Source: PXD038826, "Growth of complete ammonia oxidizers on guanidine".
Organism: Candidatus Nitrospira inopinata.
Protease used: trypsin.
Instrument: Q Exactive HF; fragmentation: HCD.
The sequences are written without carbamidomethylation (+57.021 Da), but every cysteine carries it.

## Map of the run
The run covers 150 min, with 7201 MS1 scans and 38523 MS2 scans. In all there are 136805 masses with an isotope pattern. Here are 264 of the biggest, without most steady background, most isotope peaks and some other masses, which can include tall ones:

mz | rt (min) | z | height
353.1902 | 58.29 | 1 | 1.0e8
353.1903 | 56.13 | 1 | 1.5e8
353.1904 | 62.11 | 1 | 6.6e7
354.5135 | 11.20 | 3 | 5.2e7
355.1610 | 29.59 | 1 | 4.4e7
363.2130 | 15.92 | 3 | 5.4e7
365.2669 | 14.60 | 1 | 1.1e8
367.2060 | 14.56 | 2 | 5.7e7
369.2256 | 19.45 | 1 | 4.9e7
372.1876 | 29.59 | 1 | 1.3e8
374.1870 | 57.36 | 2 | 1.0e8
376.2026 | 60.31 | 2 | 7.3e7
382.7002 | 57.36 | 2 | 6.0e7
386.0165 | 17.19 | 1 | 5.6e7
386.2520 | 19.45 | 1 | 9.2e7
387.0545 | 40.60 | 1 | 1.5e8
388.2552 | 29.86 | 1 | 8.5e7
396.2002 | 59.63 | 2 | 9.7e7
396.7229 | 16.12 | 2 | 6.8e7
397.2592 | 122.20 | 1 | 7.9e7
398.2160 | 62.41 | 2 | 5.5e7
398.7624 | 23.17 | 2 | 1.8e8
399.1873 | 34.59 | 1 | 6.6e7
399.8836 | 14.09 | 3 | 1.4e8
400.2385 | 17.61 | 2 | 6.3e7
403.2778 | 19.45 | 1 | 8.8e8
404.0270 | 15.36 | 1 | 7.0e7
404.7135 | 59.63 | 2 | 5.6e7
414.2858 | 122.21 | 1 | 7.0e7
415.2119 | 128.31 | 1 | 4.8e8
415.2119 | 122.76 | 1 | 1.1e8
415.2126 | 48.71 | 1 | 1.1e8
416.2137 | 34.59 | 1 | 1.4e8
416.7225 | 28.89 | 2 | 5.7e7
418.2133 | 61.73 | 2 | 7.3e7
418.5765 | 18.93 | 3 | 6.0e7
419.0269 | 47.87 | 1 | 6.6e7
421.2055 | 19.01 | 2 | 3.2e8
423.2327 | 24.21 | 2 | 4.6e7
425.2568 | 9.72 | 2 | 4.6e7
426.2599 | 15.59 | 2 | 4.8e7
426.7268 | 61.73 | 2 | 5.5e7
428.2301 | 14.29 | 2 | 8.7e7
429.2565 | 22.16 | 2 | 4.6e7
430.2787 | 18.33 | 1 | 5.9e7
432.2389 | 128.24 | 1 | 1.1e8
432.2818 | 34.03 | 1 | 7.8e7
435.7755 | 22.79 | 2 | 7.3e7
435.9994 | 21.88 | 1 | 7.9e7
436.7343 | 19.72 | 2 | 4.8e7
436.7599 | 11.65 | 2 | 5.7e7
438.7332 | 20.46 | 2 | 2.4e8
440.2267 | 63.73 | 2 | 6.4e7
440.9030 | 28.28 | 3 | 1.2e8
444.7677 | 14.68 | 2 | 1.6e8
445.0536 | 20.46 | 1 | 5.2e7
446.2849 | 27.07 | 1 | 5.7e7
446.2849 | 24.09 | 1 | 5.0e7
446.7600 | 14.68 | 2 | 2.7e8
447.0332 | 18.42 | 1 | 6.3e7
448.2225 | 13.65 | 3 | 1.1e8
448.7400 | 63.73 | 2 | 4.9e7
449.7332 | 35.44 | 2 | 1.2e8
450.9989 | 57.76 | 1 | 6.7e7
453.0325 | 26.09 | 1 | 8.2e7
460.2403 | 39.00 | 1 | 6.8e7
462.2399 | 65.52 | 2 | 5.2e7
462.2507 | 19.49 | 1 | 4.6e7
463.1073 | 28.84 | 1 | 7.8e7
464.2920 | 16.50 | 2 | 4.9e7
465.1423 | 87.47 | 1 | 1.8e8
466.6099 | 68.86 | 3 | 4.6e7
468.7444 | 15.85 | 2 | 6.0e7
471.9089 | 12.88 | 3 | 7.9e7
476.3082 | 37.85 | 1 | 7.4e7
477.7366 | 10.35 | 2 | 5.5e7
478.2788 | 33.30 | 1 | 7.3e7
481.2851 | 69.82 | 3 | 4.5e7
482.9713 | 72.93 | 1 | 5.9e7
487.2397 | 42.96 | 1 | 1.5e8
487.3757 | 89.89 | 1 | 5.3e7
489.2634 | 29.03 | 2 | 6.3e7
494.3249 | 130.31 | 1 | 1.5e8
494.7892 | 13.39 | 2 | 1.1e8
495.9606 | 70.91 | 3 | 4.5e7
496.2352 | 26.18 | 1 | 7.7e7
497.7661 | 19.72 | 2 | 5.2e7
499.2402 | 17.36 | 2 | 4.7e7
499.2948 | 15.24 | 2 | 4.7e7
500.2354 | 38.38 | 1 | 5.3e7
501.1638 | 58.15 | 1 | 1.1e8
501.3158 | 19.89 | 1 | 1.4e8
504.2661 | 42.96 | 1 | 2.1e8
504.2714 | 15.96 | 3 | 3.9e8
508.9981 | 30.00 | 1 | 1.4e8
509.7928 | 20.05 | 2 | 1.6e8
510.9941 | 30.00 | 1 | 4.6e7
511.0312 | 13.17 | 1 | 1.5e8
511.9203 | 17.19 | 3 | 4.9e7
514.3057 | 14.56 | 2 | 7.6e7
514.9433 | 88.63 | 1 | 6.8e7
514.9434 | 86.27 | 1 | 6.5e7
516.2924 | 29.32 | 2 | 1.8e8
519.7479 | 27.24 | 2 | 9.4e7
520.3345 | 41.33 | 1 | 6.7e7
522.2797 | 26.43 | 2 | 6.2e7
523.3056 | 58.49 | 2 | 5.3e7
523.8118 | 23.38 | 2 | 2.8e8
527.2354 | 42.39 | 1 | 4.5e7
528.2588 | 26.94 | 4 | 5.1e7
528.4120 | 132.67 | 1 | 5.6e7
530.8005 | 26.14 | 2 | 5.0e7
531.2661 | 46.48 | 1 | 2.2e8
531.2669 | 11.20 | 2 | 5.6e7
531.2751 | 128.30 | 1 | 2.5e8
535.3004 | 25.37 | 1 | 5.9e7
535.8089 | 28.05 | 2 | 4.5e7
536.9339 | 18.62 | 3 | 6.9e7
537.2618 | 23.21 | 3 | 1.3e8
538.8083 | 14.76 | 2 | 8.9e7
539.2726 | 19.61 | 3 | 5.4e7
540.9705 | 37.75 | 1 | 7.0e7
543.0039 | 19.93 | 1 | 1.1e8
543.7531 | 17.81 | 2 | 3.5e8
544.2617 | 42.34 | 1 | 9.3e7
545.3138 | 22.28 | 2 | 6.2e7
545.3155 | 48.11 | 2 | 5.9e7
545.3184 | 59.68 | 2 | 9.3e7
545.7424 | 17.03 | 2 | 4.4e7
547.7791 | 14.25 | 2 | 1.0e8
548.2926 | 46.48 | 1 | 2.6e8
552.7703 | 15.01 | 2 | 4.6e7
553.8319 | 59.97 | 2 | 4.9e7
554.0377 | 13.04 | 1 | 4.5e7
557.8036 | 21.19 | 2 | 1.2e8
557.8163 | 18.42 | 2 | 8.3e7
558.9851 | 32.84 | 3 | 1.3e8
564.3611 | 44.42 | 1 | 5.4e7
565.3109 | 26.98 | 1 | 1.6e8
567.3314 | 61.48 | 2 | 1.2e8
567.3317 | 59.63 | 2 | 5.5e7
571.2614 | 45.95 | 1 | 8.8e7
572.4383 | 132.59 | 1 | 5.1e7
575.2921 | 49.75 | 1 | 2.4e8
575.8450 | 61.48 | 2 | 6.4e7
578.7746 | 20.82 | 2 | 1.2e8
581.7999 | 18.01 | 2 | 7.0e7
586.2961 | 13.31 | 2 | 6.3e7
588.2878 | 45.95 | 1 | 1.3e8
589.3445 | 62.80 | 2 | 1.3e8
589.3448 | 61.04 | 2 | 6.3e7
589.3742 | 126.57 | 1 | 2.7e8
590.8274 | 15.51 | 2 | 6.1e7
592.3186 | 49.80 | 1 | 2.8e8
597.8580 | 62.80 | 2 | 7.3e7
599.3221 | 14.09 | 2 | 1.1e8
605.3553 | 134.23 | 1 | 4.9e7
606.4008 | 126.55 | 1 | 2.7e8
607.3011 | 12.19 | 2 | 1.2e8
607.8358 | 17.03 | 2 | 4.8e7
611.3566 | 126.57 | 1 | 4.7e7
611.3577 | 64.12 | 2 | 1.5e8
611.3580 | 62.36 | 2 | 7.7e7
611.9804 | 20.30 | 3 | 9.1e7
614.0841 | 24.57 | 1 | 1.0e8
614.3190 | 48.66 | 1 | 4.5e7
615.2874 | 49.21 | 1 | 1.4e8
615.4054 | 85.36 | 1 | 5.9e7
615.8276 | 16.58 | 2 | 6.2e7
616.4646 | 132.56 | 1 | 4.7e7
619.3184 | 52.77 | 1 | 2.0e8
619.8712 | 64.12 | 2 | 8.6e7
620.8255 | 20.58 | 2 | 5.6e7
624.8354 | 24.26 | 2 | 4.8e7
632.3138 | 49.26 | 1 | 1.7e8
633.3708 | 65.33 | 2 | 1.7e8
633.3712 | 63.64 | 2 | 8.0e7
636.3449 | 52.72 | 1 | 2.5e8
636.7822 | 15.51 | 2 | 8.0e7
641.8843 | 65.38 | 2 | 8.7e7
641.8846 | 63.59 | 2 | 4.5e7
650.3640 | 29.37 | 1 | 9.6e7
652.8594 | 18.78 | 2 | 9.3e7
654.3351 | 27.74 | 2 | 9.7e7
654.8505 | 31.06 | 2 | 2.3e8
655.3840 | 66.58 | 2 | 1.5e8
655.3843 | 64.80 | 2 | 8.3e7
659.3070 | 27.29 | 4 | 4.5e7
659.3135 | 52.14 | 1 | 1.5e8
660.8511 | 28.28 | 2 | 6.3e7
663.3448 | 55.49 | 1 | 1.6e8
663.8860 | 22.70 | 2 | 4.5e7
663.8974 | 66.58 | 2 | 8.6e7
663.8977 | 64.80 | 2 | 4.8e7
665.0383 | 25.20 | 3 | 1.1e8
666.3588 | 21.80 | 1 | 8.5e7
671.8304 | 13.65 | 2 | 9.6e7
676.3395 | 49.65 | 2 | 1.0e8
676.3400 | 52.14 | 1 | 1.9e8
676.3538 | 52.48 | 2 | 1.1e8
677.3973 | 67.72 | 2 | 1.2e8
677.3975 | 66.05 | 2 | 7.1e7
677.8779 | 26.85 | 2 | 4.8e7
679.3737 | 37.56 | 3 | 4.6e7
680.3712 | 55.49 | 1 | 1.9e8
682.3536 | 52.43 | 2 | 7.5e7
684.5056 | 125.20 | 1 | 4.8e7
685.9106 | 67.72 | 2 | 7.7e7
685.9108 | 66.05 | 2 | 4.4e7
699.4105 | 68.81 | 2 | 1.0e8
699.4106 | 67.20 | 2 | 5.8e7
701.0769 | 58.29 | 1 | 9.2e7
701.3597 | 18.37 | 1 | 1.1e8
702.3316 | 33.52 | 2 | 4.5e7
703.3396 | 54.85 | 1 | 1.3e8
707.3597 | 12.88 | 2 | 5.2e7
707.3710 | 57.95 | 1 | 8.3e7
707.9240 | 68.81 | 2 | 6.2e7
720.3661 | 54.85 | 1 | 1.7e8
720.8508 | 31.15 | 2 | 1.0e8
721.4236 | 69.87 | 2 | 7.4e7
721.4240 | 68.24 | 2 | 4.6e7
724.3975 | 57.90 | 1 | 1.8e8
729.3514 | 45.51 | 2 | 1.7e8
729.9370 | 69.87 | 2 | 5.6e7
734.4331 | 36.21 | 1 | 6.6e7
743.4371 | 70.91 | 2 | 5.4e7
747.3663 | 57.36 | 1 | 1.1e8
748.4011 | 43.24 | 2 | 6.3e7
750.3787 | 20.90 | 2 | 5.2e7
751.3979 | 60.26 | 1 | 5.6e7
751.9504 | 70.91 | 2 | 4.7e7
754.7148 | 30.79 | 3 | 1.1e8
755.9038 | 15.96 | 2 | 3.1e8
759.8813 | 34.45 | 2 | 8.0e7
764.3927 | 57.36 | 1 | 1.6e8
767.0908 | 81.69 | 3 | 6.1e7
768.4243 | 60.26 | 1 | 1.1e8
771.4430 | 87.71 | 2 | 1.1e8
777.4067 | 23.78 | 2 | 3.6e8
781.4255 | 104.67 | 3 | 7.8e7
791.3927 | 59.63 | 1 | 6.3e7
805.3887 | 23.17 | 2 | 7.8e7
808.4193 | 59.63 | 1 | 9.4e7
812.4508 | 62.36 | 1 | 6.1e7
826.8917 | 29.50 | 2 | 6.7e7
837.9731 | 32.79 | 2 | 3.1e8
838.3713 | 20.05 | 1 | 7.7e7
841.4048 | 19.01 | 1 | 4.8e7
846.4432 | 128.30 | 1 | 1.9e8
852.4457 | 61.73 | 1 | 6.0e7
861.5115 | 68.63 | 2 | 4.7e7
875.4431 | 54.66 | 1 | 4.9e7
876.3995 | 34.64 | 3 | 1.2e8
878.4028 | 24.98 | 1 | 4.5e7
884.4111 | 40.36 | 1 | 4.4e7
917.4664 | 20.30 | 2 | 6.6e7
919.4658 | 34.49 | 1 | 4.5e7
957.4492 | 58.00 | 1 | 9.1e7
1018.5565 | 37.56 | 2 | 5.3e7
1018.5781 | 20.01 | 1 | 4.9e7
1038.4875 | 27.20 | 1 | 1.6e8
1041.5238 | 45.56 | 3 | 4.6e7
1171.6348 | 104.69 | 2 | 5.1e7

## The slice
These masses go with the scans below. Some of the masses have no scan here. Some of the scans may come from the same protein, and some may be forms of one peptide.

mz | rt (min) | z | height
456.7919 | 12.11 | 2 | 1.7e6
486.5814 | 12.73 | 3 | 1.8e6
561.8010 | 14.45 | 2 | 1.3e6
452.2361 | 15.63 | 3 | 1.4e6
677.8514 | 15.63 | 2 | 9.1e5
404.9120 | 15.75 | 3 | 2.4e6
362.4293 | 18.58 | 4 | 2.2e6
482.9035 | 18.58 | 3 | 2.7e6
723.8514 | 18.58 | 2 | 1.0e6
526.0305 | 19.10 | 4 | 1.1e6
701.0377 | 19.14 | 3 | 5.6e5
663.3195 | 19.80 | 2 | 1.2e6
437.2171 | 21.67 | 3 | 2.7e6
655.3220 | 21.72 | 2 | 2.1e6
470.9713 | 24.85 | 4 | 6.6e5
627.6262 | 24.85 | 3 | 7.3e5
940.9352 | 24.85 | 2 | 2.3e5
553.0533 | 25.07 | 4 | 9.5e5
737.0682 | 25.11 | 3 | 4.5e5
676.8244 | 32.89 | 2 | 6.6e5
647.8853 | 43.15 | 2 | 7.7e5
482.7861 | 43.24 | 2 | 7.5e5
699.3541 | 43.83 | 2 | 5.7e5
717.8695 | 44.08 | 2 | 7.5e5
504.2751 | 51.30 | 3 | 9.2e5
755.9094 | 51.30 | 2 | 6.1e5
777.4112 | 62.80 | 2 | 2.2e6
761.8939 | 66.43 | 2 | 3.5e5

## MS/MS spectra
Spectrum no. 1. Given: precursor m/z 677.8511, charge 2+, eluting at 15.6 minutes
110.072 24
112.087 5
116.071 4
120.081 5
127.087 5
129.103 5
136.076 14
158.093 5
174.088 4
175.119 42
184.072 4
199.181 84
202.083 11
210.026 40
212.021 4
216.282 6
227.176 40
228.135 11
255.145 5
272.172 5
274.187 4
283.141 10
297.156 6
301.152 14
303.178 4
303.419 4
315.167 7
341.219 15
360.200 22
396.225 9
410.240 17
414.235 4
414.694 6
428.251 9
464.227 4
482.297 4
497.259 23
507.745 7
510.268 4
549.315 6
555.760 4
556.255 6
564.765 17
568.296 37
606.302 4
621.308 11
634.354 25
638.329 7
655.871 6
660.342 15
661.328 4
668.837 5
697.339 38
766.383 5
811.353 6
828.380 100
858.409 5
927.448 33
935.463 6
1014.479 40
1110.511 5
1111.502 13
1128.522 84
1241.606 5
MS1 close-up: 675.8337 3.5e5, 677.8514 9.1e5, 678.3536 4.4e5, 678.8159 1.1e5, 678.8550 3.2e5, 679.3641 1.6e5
Identified fragments:
- y1, 175.119
- y2, 303.178
- y3, 360.200
- y4, 497.259
- y5, 568.296
- y6, 697.339
- y7, 828.380
- y7²⁺, 414.694
- y8, 927.448
- y8²⁺, 464.227
- y9, 1014.479
- y9²⁺, 507.745
- y10, 1128.522
- y10²⁺, 564.765
- y11, 1241.606
- y11²⁺, 621.308
- b2, 227.176
- b3, 341.219
- b4, 428.251
- y1-NH3, 158.093
- y7-NH3, 811.353
- y10-H2O, 1110.511
- y10-NH3, 1111.502
- y10-H2O²⁺, 555.760
- y10-NH3²⁺, 556.255
- b4-H2O, 410.240
- a2, 199.181
- int(NS-CO), 174.088
- int(NS-H2O), 184.072
- int(NS), 202.083
- int(IN), 228.135
- int(NSV-H2O), 283.141
- int(INS-H2O), 297.156
- int(NSV), 301.152
- int(INS), 315.167
- int(INSV), 414.235
- H immonium, 110.072
- R-NH3 immonium, 112.087
Plausible peptides:
  IINSVMEAHGQR (near certain)
Source protein: AMP-dependent synthetase and ligase (Modular protein) (NITINOP_2396, A0A0S4KVV5, Candidatus Nitrospira)

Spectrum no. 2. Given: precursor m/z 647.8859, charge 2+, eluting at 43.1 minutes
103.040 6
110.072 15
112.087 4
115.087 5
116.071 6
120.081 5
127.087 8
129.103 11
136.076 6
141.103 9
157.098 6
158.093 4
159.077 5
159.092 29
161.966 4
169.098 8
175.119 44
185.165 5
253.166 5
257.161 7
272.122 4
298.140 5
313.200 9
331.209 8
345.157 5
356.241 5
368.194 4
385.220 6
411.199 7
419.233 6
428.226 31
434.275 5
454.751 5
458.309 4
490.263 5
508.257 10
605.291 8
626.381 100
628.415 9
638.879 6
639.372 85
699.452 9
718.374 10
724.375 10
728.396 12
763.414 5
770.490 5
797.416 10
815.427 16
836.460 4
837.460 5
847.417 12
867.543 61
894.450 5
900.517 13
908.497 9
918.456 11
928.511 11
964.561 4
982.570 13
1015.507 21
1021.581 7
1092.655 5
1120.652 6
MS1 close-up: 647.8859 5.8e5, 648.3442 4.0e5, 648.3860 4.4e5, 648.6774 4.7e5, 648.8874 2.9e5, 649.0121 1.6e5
Identified fragments:
- y1, 175.119
- y4, 458.309
- y6, 628.415
- y7, 699.452
- y8, 770.490
- y9, 867.543
- y9²⁺, 434.275
- y10, 982.570
- b1, 157.098
- b2, 313.200
- b3, 428.226
- b7, 724.375
- b8, 837.460
- b8²⁺, 419.233
- b9, 908.497
- b9²⁺, 454.751
- b10, 1021.581
- b11, 1120.652
- y1-NH3, 158.093
- y2-NH3, 257.161
- y10-H2O, 964.561
- b3-NH3, 411.199
- b4-NH3, 508.257
- a1, 129.103
- a11, 1092.655
- p-H2O²⁺, 638.879
- p-NH3²⁺, 639.372
- int(PA-CO), 141.103
- int(PA), 169.098
- R-NH3 immonium, 112.087
Plausible peptides:
  [Carbamyl]-LRDPAAGIALVR (likely)
Source protein: HEAT repeat domain-containing protein (NITINOP_0141, A0A0S4KP37, Candidatus Nitrospira), if the peptide is right

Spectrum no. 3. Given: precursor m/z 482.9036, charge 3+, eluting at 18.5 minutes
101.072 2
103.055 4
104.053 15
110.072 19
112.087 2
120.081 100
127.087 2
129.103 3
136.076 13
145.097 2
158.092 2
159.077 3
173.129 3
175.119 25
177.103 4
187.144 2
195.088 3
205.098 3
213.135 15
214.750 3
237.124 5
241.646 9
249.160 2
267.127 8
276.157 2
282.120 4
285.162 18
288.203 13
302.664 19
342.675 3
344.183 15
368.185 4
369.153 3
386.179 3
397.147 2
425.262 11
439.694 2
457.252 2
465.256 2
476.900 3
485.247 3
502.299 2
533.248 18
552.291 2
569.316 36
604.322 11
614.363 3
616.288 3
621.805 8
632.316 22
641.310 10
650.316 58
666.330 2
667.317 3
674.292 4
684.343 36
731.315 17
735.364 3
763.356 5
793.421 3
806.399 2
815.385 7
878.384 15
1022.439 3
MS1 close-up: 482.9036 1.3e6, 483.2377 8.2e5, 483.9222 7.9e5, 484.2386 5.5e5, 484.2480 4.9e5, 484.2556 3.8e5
Identified fragments:
- y1, 175.119
- y2, 288.203
- y3, 425.262
- y3²⁺, 213.135
- y4²⁺, 241.646
- y5, 569.316
- y5²⁺, 285.162
- y6, 684.343
- y6²⁺, 342.675
- y7, 815.385
- y11²⁺, 621.805
- y12²⁺, 650.316
- b2, 205.098
- b5, 533.248
- b5²⁺, 267.127
- b6, 632.316
- b7, 763.356
- b8, 878.384
- b8²⁺, 439.694
- b10, 1022.439
- y1-NH3, 158.092
- y4-NH3, 465.256
- y5-NH3, 552.291
- y5-H2O²⁺, 276.157
- y6-H2O, 666.330
- y6-NH3, 667.317
- y12-H2O²⁺, 641.310
- a2, 177.103
- a6, 604.322
- a7, 735.364
- p-H2O³⁺, 476.900
- int(GH), 195.088
- int(SGH), 282.120
- int(GGRD), 386.179
- int(DSGH), 397.147
- M immonium, 104.053
- H immonium, 110.072
- R-NH3 immonium, 112.087
- F immonium, 120.081
Plausible peptides:
  FGGRDVMDSGHLR (near certain)
Source protein: Putative periplasmic serine endoprotease DegP-like (htrA, A0A0S4KPW7, Candidatus Nitrospira)

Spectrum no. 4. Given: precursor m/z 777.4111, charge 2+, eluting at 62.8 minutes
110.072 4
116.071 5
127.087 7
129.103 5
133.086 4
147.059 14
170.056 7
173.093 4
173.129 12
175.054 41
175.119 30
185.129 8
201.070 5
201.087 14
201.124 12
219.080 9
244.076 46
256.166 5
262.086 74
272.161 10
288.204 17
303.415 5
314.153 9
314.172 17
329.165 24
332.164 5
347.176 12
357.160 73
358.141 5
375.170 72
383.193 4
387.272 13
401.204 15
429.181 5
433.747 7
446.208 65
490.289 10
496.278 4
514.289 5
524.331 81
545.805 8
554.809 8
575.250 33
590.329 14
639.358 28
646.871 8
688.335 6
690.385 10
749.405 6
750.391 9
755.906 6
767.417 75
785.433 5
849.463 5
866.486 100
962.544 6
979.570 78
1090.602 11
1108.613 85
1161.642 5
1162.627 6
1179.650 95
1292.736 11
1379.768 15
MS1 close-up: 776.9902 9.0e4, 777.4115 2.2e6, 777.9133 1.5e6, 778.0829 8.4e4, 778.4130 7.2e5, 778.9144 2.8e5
Identified fragments:
- y1, 175.119
- y2, 288.204
- y3, 387.272
- y4, 524.331
- y5, 639.358
- y6, 767.417
- y7, 866.486
- y7²⁺, 433.747
- y8, 979.570
- y8²⁺, 490.289
- y9, 1108.613
- y9²⁺, 554.809
- y10, 1179.650
- y10²⁺, 590.329
- y11, 1292.736
- y11²⁺, 646.871
- y12, 1379.768
- y12²⁺, 690.385
- b1, 175.054
- b2, 262.086
- b3, 375.170
- b4, 446.208
- b5, 575.250
- b6, 688.335
- y6-H2O, 749.405
- y6-NH3, 750.391
- y7-NH3, 849.463
- y8-NH3, 962.544
- y9-H2O, 1090.602
- y9-H2O²⁺, 545.805
- y10-H2O, 1161.642
- y10-NH3, 1162.627
- b2-H2O, 244.076
- b3-H2O, 357.160
- a1, 147.059
- a3, 347.176
- int(AE-CO), 173.093
- int(SL-CO), 173.129
- int(LA), 185.129
- int(AE), 201.087
- int(SL), 201.124
- int(SLA), 272.161
- int(LAE), 314.172
- int(SLAE), 401.204
- H immonium, 110.072
Plausible peptides:
  [Carbamyl]-MSLAELVQDHVLR (very likely)
Source protein: Zinc metalloprotease (NITINOP_0671, A0A0S4KR53, Candidatus Nitrospira)

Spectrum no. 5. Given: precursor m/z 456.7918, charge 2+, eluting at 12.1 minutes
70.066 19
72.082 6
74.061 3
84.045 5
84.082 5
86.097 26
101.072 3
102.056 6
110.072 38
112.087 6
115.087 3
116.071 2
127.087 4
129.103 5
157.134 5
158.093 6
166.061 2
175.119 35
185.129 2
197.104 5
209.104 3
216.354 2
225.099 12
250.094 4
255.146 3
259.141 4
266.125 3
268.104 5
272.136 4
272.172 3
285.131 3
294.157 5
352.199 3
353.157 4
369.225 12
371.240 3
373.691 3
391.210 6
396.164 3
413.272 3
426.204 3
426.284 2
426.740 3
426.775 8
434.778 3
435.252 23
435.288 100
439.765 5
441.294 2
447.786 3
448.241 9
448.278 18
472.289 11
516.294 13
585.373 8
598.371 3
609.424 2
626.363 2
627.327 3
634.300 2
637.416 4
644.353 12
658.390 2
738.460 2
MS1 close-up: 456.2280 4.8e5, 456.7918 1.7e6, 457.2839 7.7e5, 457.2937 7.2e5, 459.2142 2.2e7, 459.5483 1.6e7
Identified fragments:
- y1, 175.119
- y4, 472.289
- y5, 585.373
- y6²⁺, 371.240
- b3, 441.294
- b5, 637.416
- b6, 738.460
- y1-NH3, 158.093
- y2-NH3, 259.141
- a5, 609.424
- p-H2O²⁺, 447.786
- p-NH3²⁺, 448.278
- P immonium, 70.066
- V immonium, 72.082
- T immonium, 74.061
- L/I immonium, 86.097
- R-NH3 immonium, 112.087
Plausible peptides:
  K[Carbamyl]RLPVTR (very likely)
Source protein: IrrE N-terminal-like domain-containing protein (NITINOP_0890, A0A0S4KRA8, Candidatus Nitrospira)

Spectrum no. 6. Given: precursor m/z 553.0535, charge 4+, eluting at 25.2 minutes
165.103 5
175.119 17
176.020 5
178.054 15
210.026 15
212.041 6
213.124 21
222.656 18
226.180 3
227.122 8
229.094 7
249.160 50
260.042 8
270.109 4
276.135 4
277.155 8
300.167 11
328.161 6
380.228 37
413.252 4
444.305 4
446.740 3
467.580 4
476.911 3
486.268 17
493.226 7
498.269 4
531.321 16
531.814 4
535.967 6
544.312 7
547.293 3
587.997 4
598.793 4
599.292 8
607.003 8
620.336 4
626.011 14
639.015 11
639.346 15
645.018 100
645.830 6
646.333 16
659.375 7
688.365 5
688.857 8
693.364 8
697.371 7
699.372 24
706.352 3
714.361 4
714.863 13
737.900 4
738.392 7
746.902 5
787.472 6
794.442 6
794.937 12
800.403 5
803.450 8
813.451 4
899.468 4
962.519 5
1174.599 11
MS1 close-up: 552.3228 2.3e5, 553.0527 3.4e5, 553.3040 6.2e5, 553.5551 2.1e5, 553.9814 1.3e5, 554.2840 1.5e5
Identified fragments:
- y1, 175.119
- y3, 444.305
- y3²⁺, 222.656
- y6²⁺, 380.228
- y8²⁺, 486.268
- y11²⁺, 697.371
- y12²⁺, 746.902
- y12³⁺, 498.269
- y13²⁺, 803.450
- y13³⁺, 535.967
- y15³⁺, 587.997
- y16³⁺, 607.003
- y17³⁺, 626.011
- y18³⁺, 645.018
- y19³⁺, 699.372
- b2, 277.155
- y11-H2O²⁺, 688.365
- y11-NH3²⁺, 688.857
- y12-H2O²⁺, 737.900
- y12-NH3²⁺, 738.392
- y13-H2O²⁺, 794.442
- y13-NH3²⁺, 794.937
- a2, 249.160
- int(GGGG), 229.094
Plausible peptides:
  LYGGGGVLVHREPDTVDRLR (near certain)
Source protein: DUF1207 domain-containing protein (NITINOP_0657, A0A0S4KQQ6, Candidatus Nitrospira)

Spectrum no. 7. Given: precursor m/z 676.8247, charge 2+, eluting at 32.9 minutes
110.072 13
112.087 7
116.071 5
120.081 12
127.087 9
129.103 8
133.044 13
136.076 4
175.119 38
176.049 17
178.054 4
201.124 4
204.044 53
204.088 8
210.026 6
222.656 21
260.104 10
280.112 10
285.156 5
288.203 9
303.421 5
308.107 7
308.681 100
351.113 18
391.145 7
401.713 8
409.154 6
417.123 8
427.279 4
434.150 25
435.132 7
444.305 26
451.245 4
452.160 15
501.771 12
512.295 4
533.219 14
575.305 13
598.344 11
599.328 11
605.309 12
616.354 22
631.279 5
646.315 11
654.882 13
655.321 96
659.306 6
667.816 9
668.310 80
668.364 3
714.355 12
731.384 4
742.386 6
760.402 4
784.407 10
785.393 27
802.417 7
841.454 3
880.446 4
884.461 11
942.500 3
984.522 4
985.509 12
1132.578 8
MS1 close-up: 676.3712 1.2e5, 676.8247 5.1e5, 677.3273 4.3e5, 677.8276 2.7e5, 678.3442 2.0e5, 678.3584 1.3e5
Identified fragments:
- y1, 175.119
- y2, 288.203
- y3, 444.305
- y5, 616.354
- y5²⁺, 308.681
- y6, 731.384
- y7, 802.417
- y7²⁺, 401.713
- y8²⁺, 451.245
- y9²⁺, 501.771
- y10²⁺, 575.305
- b1, 204.044
- b2, 351.113
- b3, 452.160
- y3-NH3, 427.279
- y5-H2O, 598.344
- y5-NH3, 599.328
- y6-NH3, 714.355
- y7-H2O, 784.407
- y7-NH3, 785.393
- y8-NH3, 884.461
- y9-H2O, 984.522
- y9-NH3, 985.509
- y10-NH3, 1132.578
- b3-H2O, 434.150
- a1, 176.049
- p-H2O²⁺, 667.816
- p-NH3²⁺, 668.310
- int(TV), 201.124
- R-NH3 immonium, 112.087
- F immonium, 120.081
- C(cam) immonium, 133.044
Plausible peptides:
  [Carbamyl]-CFTVADGDRLR (very likely)
Source protein: Zinc metalloprotease (NITINOP_0671, A0A0S4KR53, Candidatus Nitrospira)

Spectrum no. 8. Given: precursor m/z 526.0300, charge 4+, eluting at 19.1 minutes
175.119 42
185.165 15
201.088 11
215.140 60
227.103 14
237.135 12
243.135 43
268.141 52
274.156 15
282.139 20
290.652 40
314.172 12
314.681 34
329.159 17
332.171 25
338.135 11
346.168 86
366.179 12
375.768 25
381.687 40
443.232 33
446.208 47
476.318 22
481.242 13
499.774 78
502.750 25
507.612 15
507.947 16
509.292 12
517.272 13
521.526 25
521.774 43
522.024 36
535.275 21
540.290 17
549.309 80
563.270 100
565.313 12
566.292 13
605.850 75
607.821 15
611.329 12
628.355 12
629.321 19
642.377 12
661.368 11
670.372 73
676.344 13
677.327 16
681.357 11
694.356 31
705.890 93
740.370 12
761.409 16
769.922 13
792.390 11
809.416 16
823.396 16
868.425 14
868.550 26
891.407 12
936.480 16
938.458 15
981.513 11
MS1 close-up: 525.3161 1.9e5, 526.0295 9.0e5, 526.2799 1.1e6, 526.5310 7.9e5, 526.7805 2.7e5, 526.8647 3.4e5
Identified fragments:
- y1, 175.119
- y5, 628.355
- y5²⁺, 314.681
- y7²⁺, 443.232
- y8²⁺, 499.774
- y9²⁺, 549.309
- y10²⁺, 605.850
- y11²⁺, 670.372
- y12²⁺, 705.890
- y13²⁺, 769.922
- b3, 329.159
- b5, 563.270
- b5²⁺, 282.139
- b6²⁺, 346.168
- b7²⁺, 381.687
- b8, 891.407
- b8²⁺, 446.208
- b9²⁺, 502.750
- y4-NH3, 540.290
- y5-NH3, 611.329
- y6-NH3, 740.370
- y7-NH3, 868.425
- y8-NH3, 981.513
- y11-H2O²⁺, 661.368
- y13-NH3²⁺, 761.409
- a5, 535.275
- p-H2O⁴⁺, 521.526
- p-NH3⁴⁺, 521.774
- int(AE), 201.088
- int(EL-CO), 215.140
- int(EL), 243.135
- int(AEL), 314.172
- int(PHQAEL), 676.344
- p-NH3⁴⁺ iso1, 522.024
Plausible peptides:
  DGRPHQAELVIQEAPRER (near certain)
Source protein: Putative periplasmic serine endoprotease DegP-like (htrA, A0A0S4KPW7, Candidatus Nitrospira)

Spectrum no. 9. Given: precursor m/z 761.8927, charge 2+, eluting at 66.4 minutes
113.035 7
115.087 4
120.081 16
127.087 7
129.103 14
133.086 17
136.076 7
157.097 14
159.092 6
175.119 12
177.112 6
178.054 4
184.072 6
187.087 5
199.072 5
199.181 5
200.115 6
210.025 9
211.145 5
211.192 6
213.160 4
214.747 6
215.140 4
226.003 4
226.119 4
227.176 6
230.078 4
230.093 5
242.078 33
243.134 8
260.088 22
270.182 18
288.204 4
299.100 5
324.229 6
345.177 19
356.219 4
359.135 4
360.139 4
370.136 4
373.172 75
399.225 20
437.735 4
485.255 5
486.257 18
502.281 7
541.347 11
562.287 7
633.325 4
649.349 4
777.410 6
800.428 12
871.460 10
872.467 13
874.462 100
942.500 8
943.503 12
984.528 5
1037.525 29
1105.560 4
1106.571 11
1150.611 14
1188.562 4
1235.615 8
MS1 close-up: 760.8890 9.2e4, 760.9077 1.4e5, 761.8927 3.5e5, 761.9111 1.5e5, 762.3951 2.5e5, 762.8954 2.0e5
Identified fragments:
- y1, 175.119
- y4, 502.281
- y5, 649.349
- y7, 777.410
- y8, 874.462
- y8²⁺, 437.735
- y9, 1037.525
- y10, 1150.611
- b2, 260.088
- b3, 373.172
- b4, 486.257
- y4-NH3, 485.255
- b2-H2O, 242.078
- a3, 345.177
- int(IL-CO), 199.181
- int(EI-CO), 215.140
- int(PGA), 226.119
- int(IL), 227.176
- int(EI), 243.134
- int(EIL), 356.219
- F immonium, 120.081
- Y immonium, 136.076
Plausible peptides:
  [Carbamyl]-SEILYPGAFPMVR (very likely)
Source protein: TIGR00266 family protein (NITINOP_0215, A0A0S4KLF1, Candidatus Nitrospira)

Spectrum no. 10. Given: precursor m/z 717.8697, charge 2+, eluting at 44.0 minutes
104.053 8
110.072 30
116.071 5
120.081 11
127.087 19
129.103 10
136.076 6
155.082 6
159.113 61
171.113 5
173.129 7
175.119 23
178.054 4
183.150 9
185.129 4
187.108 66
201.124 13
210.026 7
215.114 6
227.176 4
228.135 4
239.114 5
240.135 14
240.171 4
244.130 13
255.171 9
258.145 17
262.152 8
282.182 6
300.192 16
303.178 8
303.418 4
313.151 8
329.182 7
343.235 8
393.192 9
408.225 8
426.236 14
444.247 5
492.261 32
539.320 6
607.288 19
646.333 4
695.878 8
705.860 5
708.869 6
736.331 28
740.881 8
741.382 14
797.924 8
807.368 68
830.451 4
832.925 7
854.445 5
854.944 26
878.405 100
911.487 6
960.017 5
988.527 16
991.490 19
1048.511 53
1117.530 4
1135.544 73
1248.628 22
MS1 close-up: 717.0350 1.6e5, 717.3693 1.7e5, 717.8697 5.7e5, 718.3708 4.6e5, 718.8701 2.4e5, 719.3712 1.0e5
Identified fragments:
- y1, 175.119
- y2, 262.152
- y3, 393.192
- y4, 492.261
- y5, 607.288
- y6, 736.331
- y7, 807.368
- y8, 878.405
- y9, 991.490
- y10, 1048.511
- y11, 1135.544
- y12, 1248.628
- b2, 187.108
- b3, 300.192
- b5, 444.247
- y11-H2O, 1117.530
- b3-H2O, 282.182
- b5-H2O, 426.236
- b6-H2O, 539.320
- a2, 159.113
- p-H2O²⁺, 708.869
- int(GL), 171.113
- int(LS-CO), 173.129
- int(LA), 185.129
- int(LS), 201.124
- int(LSG-H2O), 240.135
- int(LSG), 258.145
- int(SGLA), 329.182
- M immonium, 104.053
Plausible peptides:
  SVLSGLAAEDVMSR (near certain)
Source protein: Zinc metalloprotease (NITINOP_0671, A0A0S4KR53, Candidatus Nitrospira)

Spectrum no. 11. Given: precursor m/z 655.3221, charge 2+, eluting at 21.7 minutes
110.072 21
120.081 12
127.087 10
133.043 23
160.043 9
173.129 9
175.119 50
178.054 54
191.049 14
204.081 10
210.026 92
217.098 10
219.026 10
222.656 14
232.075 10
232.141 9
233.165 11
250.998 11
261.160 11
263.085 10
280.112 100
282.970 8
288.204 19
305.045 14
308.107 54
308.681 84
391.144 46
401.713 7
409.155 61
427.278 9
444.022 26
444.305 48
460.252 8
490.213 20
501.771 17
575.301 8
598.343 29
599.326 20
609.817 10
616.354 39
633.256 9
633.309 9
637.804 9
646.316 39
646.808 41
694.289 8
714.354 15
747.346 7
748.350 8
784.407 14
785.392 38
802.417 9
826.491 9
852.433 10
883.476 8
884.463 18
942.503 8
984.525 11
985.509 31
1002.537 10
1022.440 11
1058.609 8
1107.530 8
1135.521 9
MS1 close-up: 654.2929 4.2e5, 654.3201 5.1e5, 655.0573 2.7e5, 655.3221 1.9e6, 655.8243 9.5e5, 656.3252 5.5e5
Relative to scan 7, the neutral mass is about 43.01 Da lighter. Recurring here: scan 7's y2, y3, y5, y5²⁺, y7, y7²⁺, y9²⁺ and y10²⁺. Moved by the same mass: that scan's b2 to 308.107, b3 to 409.155.
Identified fragments:
- y1, 175.119
- y2, 288.204
- y3, 444.305
- y5, 616.354
- y5²⁺, 308.681
- y7, 802.417
- y7²⁺, 401.713
- y9, 1002.537
- y9²⁺, 501.771
- y10²⁺, 575.301
- b2, 308.107
- b3, 409.155
- b6, 694.289
- b9, 1022.440
- b10, 1135.521
- y3-NH3, 427.278
- y5-H2O, 598.343
- y5-NH3, 599.326
- y6-NH3, 714.354
- y7-H2O, 784.407
- y7-NH3, 785.392
- y8-H2O, 883.476
- y8-NH3, 884.463
- y9-H2O, 984.525
- y9-NH3, 985.509
- b3-H2O, 391.144
- b4-H2O, 490.213
- a1, 133.043
- a2, 280.112
- a10, 1107.530
- p-H2O²⁺, 646.316
- p-NH3²⁺, 646.808
- F immonium, 120.081
Plausible peptides:
  CFTVADGDRLR (near certain)
Source protein: Zinc metalloprotease (NITINOP_0671, A0A0S4KR53, Candidatus Nitrospira)

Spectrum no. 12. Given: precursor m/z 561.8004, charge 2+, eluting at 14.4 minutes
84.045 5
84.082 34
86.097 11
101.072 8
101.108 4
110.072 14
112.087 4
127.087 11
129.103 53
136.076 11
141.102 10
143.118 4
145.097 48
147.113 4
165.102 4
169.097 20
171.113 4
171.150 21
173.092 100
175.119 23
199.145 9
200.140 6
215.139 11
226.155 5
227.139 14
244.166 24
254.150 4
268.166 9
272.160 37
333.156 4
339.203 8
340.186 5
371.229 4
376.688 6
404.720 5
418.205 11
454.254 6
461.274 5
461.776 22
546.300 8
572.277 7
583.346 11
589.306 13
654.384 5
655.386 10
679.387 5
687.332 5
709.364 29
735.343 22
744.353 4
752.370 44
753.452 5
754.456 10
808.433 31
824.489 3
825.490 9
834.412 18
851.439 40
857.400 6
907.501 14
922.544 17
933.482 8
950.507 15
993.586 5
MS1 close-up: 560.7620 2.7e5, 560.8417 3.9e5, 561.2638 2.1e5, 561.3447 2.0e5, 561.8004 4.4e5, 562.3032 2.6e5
Identified fragments:
- y1, 175.119
- y3, 418.205
- y4, 589.306
- y5, 752.370
- y5²⁺, 376.688
- y6, 851.439
- y7, 950.507
- b2, 173.092
- b3, 272.160
- b4, 371.229
- y4-NH3, 572.277
- y5-NH3, 735.343
- y6-NH3, 834.412
- y7-NH3, 933.482
- b3-H2O, 254.150
- a2, 145.097
- a3, 244.166
- int(AV-CO), 143.118
- int(AV), 171.113
- int(VV-CO), 171.150
- int(VV), 199.145
- E-H2O immonium, 84.045
- R-NH3 immonium, 112.087
- Y immonium, 136.076
Plausible peptides:
  TAVVYK[Carbamyl]NER (very likely)
Source protein: AMP-dependent synthetase and ligase (Modular protein) (NITINOP_2396, A0A0S4KVV5, Candidatus Nitrospira)

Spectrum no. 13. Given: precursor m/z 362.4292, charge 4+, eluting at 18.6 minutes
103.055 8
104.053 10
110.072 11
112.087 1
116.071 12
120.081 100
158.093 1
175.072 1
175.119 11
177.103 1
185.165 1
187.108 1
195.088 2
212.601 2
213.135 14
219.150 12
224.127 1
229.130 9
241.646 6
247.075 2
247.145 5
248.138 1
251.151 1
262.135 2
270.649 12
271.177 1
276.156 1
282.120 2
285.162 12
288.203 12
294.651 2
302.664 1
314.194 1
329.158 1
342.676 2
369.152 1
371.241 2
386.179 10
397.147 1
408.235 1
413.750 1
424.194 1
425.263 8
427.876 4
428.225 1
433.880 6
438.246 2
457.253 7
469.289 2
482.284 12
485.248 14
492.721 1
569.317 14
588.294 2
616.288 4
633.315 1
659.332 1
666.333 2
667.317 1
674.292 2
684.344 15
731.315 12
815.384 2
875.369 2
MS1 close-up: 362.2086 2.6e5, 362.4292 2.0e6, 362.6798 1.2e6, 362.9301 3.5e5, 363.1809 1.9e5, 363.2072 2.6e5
The same neutral mass as scan 3, at another charge and at about the same time. Recurring here: that scan's y3, y3²⁺, y4²⁺, y5, y5²⁺, y6, y6²⁺ and y7.
Identified fragments:
- y1, 175.119
- y2, 288.203
- y3, 425.263
- y3²⁺, 213.135
- y4, 482.284
- y4²⁺, 241.646
- y5, 569.317
- y5²⁺, 285.162
- y6, 684.344
- y6²⁺, 342.676
- y7, 815.384
- y12³⁺, 433.880
- y1-NH3, 158.093
- y2-NH3, 271.177
- y3-NH3, 408.235
- y5-H2O²⁺, 276.156
- y6-H2O, 666.333
- y6-NH3, 667.317
- a2, 177.103
- int(GH), 195.088
- int(MD), 247.075
- int(HL), 251.151
- int(SGH), 282.120
- int(GRD), 329.158
- int(GGRD), 386.179
- int(DSGH), 397.147
- int(GRDV), 428.225
- M immonium, 104.053
- H immonium, 110.072
- R-NH3 immonium, 112.087
- F immonium, 120.081
Plausible peptides:
  FGGRDVMDSGHLR (near certain)
Source protein: Putative periplasmic serine endoprotease DegP-like (htrA, A0A0S4KPW7, Candidatus Nitrospira)

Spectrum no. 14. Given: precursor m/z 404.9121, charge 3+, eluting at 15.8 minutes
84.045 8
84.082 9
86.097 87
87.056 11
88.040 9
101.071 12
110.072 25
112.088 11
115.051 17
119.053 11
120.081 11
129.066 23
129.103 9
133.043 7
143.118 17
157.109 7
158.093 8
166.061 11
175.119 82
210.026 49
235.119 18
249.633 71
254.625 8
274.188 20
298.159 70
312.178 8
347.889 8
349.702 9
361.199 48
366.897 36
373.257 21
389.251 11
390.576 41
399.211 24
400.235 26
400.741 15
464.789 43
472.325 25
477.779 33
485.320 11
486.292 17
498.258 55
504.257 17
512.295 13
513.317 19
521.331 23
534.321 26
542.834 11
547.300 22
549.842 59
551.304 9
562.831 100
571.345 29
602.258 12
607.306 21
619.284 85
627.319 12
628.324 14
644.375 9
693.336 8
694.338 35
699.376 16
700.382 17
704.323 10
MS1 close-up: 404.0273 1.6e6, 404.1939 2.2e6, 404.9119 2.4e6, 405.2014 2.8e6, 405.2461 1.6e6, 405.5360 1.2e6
Identified fragments:
- y1, 175.119
- y2, 274.188
- y3, 373.257
- y4, 472.325
- y6, 644.375
- y7²⁺, 400.741
- y8²⁺, 486.292
- y9²⁺, 542.834
- y10²⁺, 571.345
- b2, 129.066
- y1-H2O, 157.109
- y1-NH3, 158.093
- y8-NH3²⁺, 477.779
- y9-NH3²⁺, 534.321
- y10-NH3²⁺, 562.831
- a2, 101.071
- L/I immonium, 86.097
- D immonium, 88.040
- R-NH3 immonium, 112.088
Plausible peptides:
  AGLK[Carbamyl]RGDVVVR (likely)
  [Carbamyl]-AGLKRGDVVVR (long shot)
The site of the modification is ambiguous.
Source protein: Putative periplasmic serine endoprotease DegP-like (htrA, A0A0S4KPW7, Candidatus Nitrospira)

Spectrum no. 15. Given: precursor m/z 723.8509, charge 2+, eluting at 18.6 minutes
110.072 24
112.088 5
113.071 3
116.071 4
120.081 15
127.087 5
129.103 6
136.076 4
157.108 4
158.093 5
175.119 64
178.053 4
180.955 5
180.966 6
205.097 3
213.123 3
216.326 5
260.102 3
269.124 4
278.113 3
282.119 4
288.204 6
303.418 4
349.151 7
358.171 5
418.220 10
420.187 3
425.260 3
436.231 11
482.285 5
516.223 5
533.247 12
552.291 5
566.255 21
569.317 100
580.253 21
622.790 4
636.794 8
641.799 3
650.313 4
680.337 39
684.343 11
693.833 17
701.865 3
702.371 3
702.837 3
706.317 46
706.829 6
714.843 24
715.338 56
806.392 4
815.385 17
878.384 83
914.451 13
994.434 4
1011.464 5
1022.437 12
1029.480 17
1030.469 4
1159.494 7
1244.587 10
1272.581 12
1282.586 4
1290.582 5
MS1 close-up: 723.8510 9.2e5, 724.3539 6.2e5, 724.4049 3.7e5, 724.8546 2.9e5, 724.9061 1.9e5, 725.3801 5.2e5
The same neutral mass as scan 13, in a different charge state and at about the same time. The peaks in common include that scan's y1, y2, y3, y4, y5, y6 and y7.
Identified fragments:
- y1, 175.119
- y2, 288.204
- y3, 425.260
- y4, 482.285
- y5, 569.317
- y6, 684.343
- y7, 815.385
- y8, 914.451
- y9, 1029.480
- y12²⁺, 650.313
- b2, 205.097
- b4, 418.220
- b5, 533.247
- b8, 878.384
- b10, 1022.437
- b11, 1159.494
- b11²⁺, 580.253
- b12, 1272.581
- b12²⁺, 636.794
- y1-H2O, 157.108
- y1-NH3, 158.093
- y5-NH3, 552.291
- y9-H2O, 1011.464
- y12-NH3, 1282.586
- y12-NH3²⁺, 641.799
- b5-NH3, 516.223
- a12, 1244.587
- p-H2O²⁺, 714.843
- p-NH3²⁺, 715.338
- int(SGH), 282.119
- H immonium, 110.072
- R-NH3 immonium, 112.088
- F immonium, 120.081
Plausible peptides:
  FGGRDVMDSGHLR (near certain)
Source protein: Putative periplasmic serine endoprotease DegP-like (htrA, A0A0S4KPW7, Candidatus Nitrospira)

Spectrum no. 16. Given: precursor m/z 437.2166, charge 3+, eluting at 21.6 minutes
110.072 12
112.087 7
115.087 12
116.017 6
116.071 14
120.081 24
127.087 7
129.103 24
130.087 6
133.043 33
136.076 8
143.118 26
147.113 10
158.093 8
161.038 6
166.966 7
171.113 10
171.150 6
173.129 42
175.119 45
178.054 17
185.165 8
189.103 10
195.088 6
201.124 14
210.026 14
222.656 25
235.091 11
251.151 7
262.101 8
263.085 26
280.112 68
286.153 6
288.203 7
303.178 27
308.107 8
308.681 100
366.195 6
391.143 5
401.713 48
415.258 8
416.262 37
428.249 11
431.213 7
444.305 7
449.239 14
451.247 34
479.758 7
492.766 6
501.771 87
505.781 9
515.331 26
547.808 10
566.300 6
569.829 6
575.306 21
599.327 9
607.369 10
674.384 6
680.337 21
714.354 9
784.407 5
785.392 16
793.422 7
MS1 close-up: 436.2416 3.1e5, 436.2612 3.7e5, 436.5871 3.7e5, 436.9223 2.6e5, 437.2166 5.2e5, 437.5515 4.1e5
The same neutral mass as scan 11, in a different charge state and at about the same time. The peaks in common include scan 11's b2, y1, y2, y3, y5²⁺, y7²⁺, y9²⁺ and y10²⁺.
Identified fragments:
- y1, 175.119
- y2, 288.203
- y3, 444.305
- y3²⁺, 222.656
- y5²⁺, 308.681
- y6²⁺, 366.195
- y7²⁺, 401.713
- y8²⁺, 451.247
- y9²⁺, 501.771
- y10²⁺, 575.306
- b2, 308.107
- y1-NH3, 158.093
- y5-NH3, 599.327
- y6-NH3, 714.354
- y7-H2O, 784.407
- y7-NH3, 785.392
- y9-H2O²⁺, 492.766
- y10-H2O²⁺, 566.300
- b3-H2O, 391.143
- a1, 133.043
- a2, 280.112
- p-H2O³⁺, 431.213
- int(VA-CO), 143.118
- int(VA), 171.113
- int(TV-CO), 173.129
- int(TV), 201.124
- R-NH3 immonium, 112.087
- F immonium, 120.081
Plausible peptides:
  CFTVADGDRLR (near certain)
Source protein: Zinc metalloprotease (NITINOP_0671, A0A0S4KR53, Candidatus Nitrospira)

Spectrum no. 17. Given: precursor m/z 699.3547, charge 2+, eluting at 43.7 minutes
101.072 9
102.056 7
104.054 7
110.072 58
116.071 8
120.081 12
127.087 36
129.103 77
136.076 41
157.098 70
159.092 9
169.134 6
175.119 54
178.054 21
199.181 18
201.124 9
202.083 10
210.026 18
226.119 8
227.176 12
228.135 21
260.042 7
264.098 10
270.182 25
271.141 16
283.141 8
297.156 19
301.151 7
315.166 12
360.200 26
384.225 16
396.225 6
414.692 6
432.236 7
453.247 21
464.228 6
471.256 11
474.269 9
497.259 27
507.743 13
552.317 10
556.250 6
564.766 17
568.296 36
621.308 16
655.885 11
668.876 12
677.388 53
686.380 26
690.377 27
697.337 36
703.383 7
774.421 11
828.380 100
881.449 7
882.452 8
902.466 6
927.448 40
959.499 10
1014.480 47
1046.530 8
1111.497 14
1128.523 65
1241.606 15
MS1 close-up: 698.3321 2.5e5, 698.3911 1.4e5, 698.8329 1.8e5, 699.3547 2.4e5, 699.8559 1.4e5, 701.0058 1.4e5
Compared with scan 1, the neutral mass is about 43.01 Da heavier. Recurring here: scan 1's y8, y8²⁺, y9, y9²⁺, y10, y10²⁺, y11 and y11²⁺. Moved by the same mass: that scan's b2 to 270.182, b3 to 384.225, b4 to 471.256.
Identified fragments:
- y1, 175.119
- y3, 360.200
- y4, 497.259
- y5, 568.296
- y6, 697.337
- y7, 828.380
- y7²⁺, 414.692
- y8, 927.448
- y8²⁺, 464.228
- y9, 1014.480
- y9²⁺, 507.743
- y10, 1128.523
- y10²⁺, 564.766
- y11, 1241.606
- y11²⁺, 621.308
- b1, 157.098
- b2, 270.182
- b3, 384.225
- b4, 471.256
- y10-NH3, 1111.497
- y10-NH3²⁺, 556.250
- b4-H2O, 453.247
- b5-H2O, 552.317
- a1, 129.103
- int(NS), 202.083
- int(IN), 228.135
- int(NSV-H2O), 283.141
- int(INS-H2O), 297.156
- int(NSV), 301.151
- int(INS), 315.166
- Q immonium, 101.072
- E immonium, 102.056
- M immonium, 104.054
- H immonium, 110.072
Plausible peptides:
  [Carbamyl]-IINSVMEAHGQR (very likely)
Source protein: AMP-dependent synthetase and ligase (Modular protein) (NITINOP_2396, A0A0S4KVV5, Candidatus Nitrospira)

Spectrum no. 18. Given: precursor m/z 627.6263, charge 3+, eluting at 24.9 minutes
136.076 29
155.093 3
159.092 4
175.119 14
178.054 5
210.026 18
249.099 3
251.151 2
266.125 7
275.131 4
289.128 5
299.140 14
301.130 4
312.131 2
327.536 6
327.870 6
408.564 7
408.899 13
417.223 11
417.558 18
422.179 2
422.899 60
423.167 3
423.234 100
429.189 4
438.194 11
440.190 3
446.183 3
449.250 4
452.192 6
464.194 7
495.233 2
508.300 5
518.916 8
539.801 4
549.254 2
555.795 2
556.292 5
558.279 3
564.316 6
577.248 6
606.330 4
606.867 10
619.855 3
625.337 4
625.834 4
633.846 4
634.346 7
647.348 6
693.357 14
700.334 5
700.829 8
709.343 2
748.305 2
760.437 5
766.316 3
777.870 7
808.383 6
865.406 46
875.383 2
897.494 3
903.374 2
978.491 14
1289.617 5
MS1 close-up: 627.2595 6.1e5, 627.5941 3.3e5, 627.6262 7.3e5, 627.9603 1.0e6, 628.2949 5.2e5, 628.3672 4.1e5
Identified fragments:
- y1, 175.119
- y4, 564.316
- y5, 693.357
- y6, 808.383
- y7, 865.406
- y8, 978.491
- y9²⁺, 558.279
- y11, 1289.617
- y12²⁺, 709.343
- y13²⁺, 777.870
- y13³⁺, 518.916
- b3, 464.194
- b6, 766.316
- b7, 903.374
- b7²⁺, 452.192
- y12-H2O²⁺, 700.334
- y12-NH3²⁺, 700.829
- b3-H2O, 446.183
- b6-H2O, 748.305
- a2, 299.140
- a7, 875.383
- int(SSH), 312.131
- int(YHQ), 429.189
- int(HQSS), 440.190
- Y immonium, 136.076
Plausible peptides:
  YYHQSSHIGDEFLER (near certain)
Source protein: DUF1207 domain-containing protein (NITINOP_0657, A0A0S4KQQ6, Candidatus Nitrospira)

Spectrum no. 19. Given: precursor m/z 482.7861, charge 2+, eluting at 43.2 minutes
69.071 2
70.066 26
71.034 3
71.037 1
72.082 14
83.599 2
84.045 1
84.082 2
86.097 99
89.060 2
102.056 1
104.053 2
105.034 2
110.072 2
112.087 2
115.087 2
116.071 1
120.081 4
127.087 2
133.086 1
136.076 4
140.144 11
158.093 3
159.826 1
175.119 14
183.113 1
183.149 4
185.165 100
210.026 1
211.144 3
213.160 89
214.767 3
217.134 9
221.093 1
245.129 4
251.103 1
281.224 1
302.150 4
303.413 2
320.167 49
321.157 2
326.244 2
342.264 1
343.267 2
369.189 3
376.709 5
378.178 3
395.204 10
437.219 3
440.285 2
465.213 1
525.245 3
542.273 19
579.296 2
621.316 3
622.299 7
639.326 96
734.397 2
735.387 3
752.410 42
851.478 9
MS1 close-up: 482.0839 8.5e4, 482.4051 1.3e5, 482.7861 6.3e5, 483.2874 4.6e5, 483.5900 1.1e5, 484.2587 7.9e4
Identified fragments:
- y1, 175.119
- y3, 395.204
- y4, 542.273
- y5, 639.326
- y5²⁺, 320.167
- y6, 752.410
- y6²⁺, 376.709
- y7, 851.478
- b2, 213.160
- b3, 326.244
- y1-NH3, 158.093
- y2-NH3, 321.157
- y3-NH3, 378.178
- y4-NH3, 525.245
- y5-NH3, 622.299
- y6-NH3, 735.387
- a2, 185.165
- int(LP-CO), 183.149
- int(LP), 211.144
- int(PF-CO), 217.134
- int(GY), 221.093
- int(PF), 245.129
- int(PFG), 302.150
- int(PFGY), 465.213
- P immonium, 70.066
- V immonium, 72.082
- L/I immonium, 86.097
- R-NH3 immonium, 112.087
- F immonium, 120.081
- Y immonium, 136.076
Plausible peptides:
  IVLPFGYR (near certain)
Source protein: IrrE N-terminal-like domain-containing protein (NITINOP_0890, A0A0S4KRA8, Candidatus Nitrospira)

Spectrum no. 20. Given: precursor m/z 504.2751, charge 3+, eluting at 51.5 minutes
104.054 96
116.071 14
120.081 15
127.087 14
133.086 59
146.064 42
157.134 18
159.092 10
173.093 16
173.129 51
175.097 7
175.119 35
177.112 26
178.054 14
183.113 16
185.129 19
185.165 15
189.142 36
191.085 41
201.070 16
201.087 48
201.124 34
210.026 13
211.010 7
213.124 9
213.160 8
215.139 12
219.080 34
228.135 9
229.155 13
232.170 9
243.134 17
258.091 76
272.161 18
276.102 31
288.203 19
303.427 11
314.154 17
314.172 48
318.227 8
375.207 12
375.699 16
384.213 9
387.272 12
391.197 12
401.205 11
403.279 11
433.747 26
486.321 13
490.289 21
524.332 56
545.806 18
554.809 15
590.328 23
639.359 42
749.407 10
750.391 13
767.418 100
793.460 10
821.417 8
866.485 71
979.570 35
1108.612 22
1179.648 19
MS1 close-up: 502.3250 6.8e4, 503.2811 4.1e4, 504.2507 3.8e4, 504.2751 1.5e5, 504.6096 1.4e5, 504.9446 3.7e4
Against scan 4, this peptide measures about 43.00 Da lighter. The peaks in common include that scan's y7, y7²⁺, y8, y8²⁺, y9, y9²⁺, y10 and y10²⁺. Moved by the same mass: that scan's b2 to 219.080.
Identified fragments:
- y1, 175.119
- y2, 288.203
- y3, 387.272
- y4, 524.332
- y5, 639.359
- y6, 767.418
- y6²⁺, 384.213
- y7, 866.485
- y7²⁺, 433.747
- y8, 979.570
- y8²⁺, 490.289
- y9, 1108.612
- y9²⁺, 554.809
- y10, 1179.648
- y10²⁺, 590.328
- b2, 219.080
- y6-H2O, 749.407
- y6-NH3, 750.391
- y6-H2O²⁺, 375.207
- y6-NH3²⁺, 375.699
- y9-H2O²⁺, 545.806
- b2-H2O, 201.070
- b3-H2O, 314.154
- a2, 191.085
- int(LA-CO), 157.134
- int(AE-CO), 173.093
- int(SL-CO), 173.129
- int(SL-H2O), 183.113
- int(LA), 185.129
- int(LV-CO), 185.165
- int(AE), 201.087
- int(SL), 201.124
- int(LV), 213.160
- int(EL-CO), 215.139
- int(VQ), 228.135
- int(EL), 243.134
- int(SLA), 272.161
- int(LAE), 314.172
- int(SLAE), 401.205
- M immonium, 104.054
Plausible peptides:
  MSLAELVQDHVLR (near certain)
Source protein: Zinc metalloprotease (NITINOP_0671, A0A0S4KR53, Candidatus Nitrospira)

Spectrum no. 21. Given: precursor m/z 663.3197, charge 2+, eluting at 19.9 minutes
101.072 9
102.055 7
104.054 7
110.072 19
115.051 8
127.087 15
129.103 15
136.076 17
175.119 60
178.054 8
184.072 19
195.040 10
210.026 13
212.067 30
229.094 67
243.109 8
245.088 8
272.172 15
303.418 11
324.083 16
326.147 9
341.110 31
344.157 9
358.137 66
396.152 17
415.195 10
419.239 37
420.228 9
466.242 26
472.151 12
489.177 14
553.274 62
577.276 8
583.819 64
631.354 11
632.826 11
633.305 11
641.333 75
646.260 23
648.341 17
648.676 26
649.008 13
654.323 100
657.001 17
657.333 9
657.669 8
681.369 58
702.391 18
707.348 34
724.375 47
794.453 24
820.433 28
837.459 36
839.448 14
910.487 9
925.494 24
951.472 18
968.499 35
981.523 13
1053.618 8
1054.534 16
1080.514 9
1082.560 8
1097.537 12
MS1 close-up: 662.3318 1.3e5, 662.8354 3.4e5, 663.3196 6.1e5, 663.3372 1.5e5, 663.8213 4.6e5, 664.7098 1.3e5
Identified fragments:
- y1, 175.119
- y4, 466.242
- y5, 553.274
- y6, 724.375
- y7, 837.459
- y8, 968.499
- y9, 1097.537
- b2, 229.094
- b3, 358.137
- b4, 489.177
- y6-NH3, 707.348
- y7-NH3, 820.433
- y8-NH3, 951.472
- y9-NH3, 1080.514
- b2-NH3, 212.067
- b3-NH3, 341.110
- b4-NH3, 472.151
- E immonium, 102.055
- M immonium, 104.054
- Y immonium, 136.076
Plausible peptides:
  NNEMIK[Carbamyl]SGAYR (very likely)
Source protein: AMP-dependent synthetase and ligase (Modular protein) (NITINOP_2396, A0A0S4KVV5, Candidatus Nitrospira)

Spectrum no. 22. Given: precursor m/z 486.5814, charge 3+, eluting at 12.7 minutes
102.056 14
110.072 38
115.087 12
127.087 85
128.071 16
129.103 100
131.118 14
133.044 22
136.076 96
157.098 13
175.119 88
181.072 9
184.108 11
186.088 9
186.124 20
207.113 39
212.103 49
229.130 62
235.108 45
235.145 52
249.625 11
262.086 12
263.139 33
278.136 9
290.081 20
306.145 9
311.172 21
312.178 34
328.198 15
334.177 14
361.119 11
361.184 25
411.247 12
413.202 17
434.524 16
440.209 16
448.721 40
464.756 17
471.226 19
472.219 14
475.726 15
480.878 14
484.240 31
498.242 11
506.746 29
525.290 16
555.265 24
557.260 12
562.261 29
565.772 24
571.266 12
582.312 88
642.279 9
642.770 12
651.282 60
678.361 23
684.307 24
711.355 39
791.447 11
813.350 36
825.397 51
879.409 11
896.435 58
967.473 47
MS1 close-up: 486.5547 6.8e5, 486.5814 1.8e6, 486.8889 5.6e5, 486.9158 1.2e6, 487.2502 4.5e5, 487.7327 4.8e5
Identified fragments: no ion series assigned
Plausible peptides: unassigned

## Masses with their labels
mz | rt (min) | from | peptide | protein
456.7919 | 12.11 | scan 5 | K[Carbamyl]RLPVTR | IrrE N-terminal-like domain-containing protein (A0A0S4KRA8)
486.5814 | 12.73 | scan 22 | unknown | -
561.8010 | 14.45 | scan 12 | TAVVYK[Carbamyl]NER | AMP-dependent synthetase and ligase (Modular protein) (A0A0S4KVV5)
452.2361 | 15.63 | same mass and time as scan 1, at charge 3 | IINSVMEAHGQR | AMP-dependent synthetase and ligase (Modular protein) (A0A0S4KVV5)
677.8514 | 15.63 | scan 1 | IINSVMEAHGQR | AMP-dependent synthetase and ligase (Modular protein) (A0A0S4KVV5)
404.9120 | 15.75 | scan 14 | AGLK[Carbamyl]RGDVVVR (site uncertain) | htrA
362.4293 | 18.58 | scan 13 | FGGRDVMDSGHLR | htrA
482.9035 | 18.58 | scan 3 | FGGRDVMDSGHLR | htrA
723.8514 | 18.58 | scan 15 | FGGRDVMDSGHLR | htrA
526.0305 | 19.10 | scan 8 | DGRPHQAELVIQEAPRER | htrA
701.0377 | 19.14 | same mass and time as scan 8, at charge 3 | DGRPHQAELVIQEAPRER | htrA
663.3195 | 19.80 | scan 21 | NNEMIK[Carbamyl]SGAYR | AMP-dependent synthetase and ligase (Modular protein) (A0A0S4KVV5)
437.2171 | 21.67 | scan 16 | CFTVADGDRLR | Zinc metalloprotease (A0A0S4KR53)
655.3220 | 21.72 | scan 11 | CFTVADGDRLR | Zinc metalloprotease (A0A0S4KR53)
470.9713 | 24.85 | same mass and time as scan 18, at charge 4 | YYHQSSHIGDEFLER | DUF1207 domain-containing protein (A0A0S4KQQ6)
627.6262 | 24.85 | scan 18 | YYHQSSHIGDEFLER | DUF1207 domain-containing protein (A0A0S4KQQ6)
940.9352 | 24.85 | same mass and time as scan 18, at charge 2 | YYHQSSHIGDEFLER | DUF1207 domain-containing protein (A0A0S4KQQ6)
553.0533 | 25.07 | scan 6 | LYGGGGVLVHREPDTVDRLR | DUF1207 domain-containing protein (A0A0S4KQQ6)
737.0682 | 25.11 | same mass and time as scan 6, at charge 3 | LYGGGGVLVHREPDTVDRLR | DUF1207 domain-containing protein (A0A0S4KQQ6)
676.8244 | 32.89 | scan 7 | [Carbamyl]-CFTVADGDRLR | Zinc metalloprotease (A0A0S4KR53)
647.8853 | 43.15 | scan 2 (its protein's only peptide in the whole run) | [Carbamyl]-LRDPAAGIALVR (uncertain) | HEAT repeat domain-containing protein (A0A0S4KP37), if the peptide is right (rests on one peptide)
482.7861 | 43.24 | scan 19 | IVLPFGYR | IrrE N-terminal-like domain-containing protein (A0A0S4KRA8)
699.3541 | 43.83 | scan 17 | [Carbamyl]-IINSVMEAHGQR | AMP-dependent synthetase and ligase (Modular protein) (A0A0S4KVV5)
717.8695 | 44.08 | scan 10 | SVLSGLAAEDVMSR | Zinc metalloprotease (A0A0S4KR53)
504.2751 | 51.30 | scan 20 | MSLAELVQDHVLR | Zinc metalloprotease (A0A0S4KR53)
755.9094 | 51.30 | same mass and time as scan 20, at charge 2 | MSLAELVQDHVLR | Zinc metalloprotease (A0A0S4KR53)
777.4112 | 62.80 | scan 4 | [Carbamyl]-MSLAELVQDHVLR | Zinc metalloprotease (A0A0S4KR53)
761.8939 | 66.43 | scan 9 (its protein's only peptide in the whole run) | [Carbamyl]-SEILYPGAFPMVR | TIGR00266 family protein (A0A0S4KLF1) (rests on one peptide)

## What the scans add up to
- Scans 1, 12, 17 and 21: 3 peptides of AMP-dependent synthetase and ligase (Modular protein) (NITINOP_2396, A0A0S4KVV5, Candidatus Nitrospira). These scans cover residues 547-567 and 931-941 of its 1043 residues.
- Scans 3, 8, 13, 14 and 15: 3 peptides of Putative periplasmic serine endoprotease DegP-like (htrA, A0A0S4KPW7, Candidatus Nitrospira). These scans cover residues 332-355 and 374-391 of its 499 residues.
- Scans 4, 7, 10, 11, 16 and 20: 3 peptides of Zinc metalloprotease (NITINOP_0671, A0A0S4KR53, Candidatus Nitrospira). These scans cover residues 239-252, 261-273 and 278-288 of its 393 residues.
- Scans 5 and 19: 2 peptides of IrrE N-terminal-like domain-containing protein (NITINOP_0890, A0A0S4KRA8, Candidatus Nitrospira). These scans cover residues 18-25 and 58-64 of its 92 residues.
- Scans 6 and 18: 2 peptides of DUF1207 domain-containing protein (NITINOP_0657, A0A0S4KQQ6, Candidatus Nitrospira). These scans cover residues 160-174 and 203-222 of its 318 residues.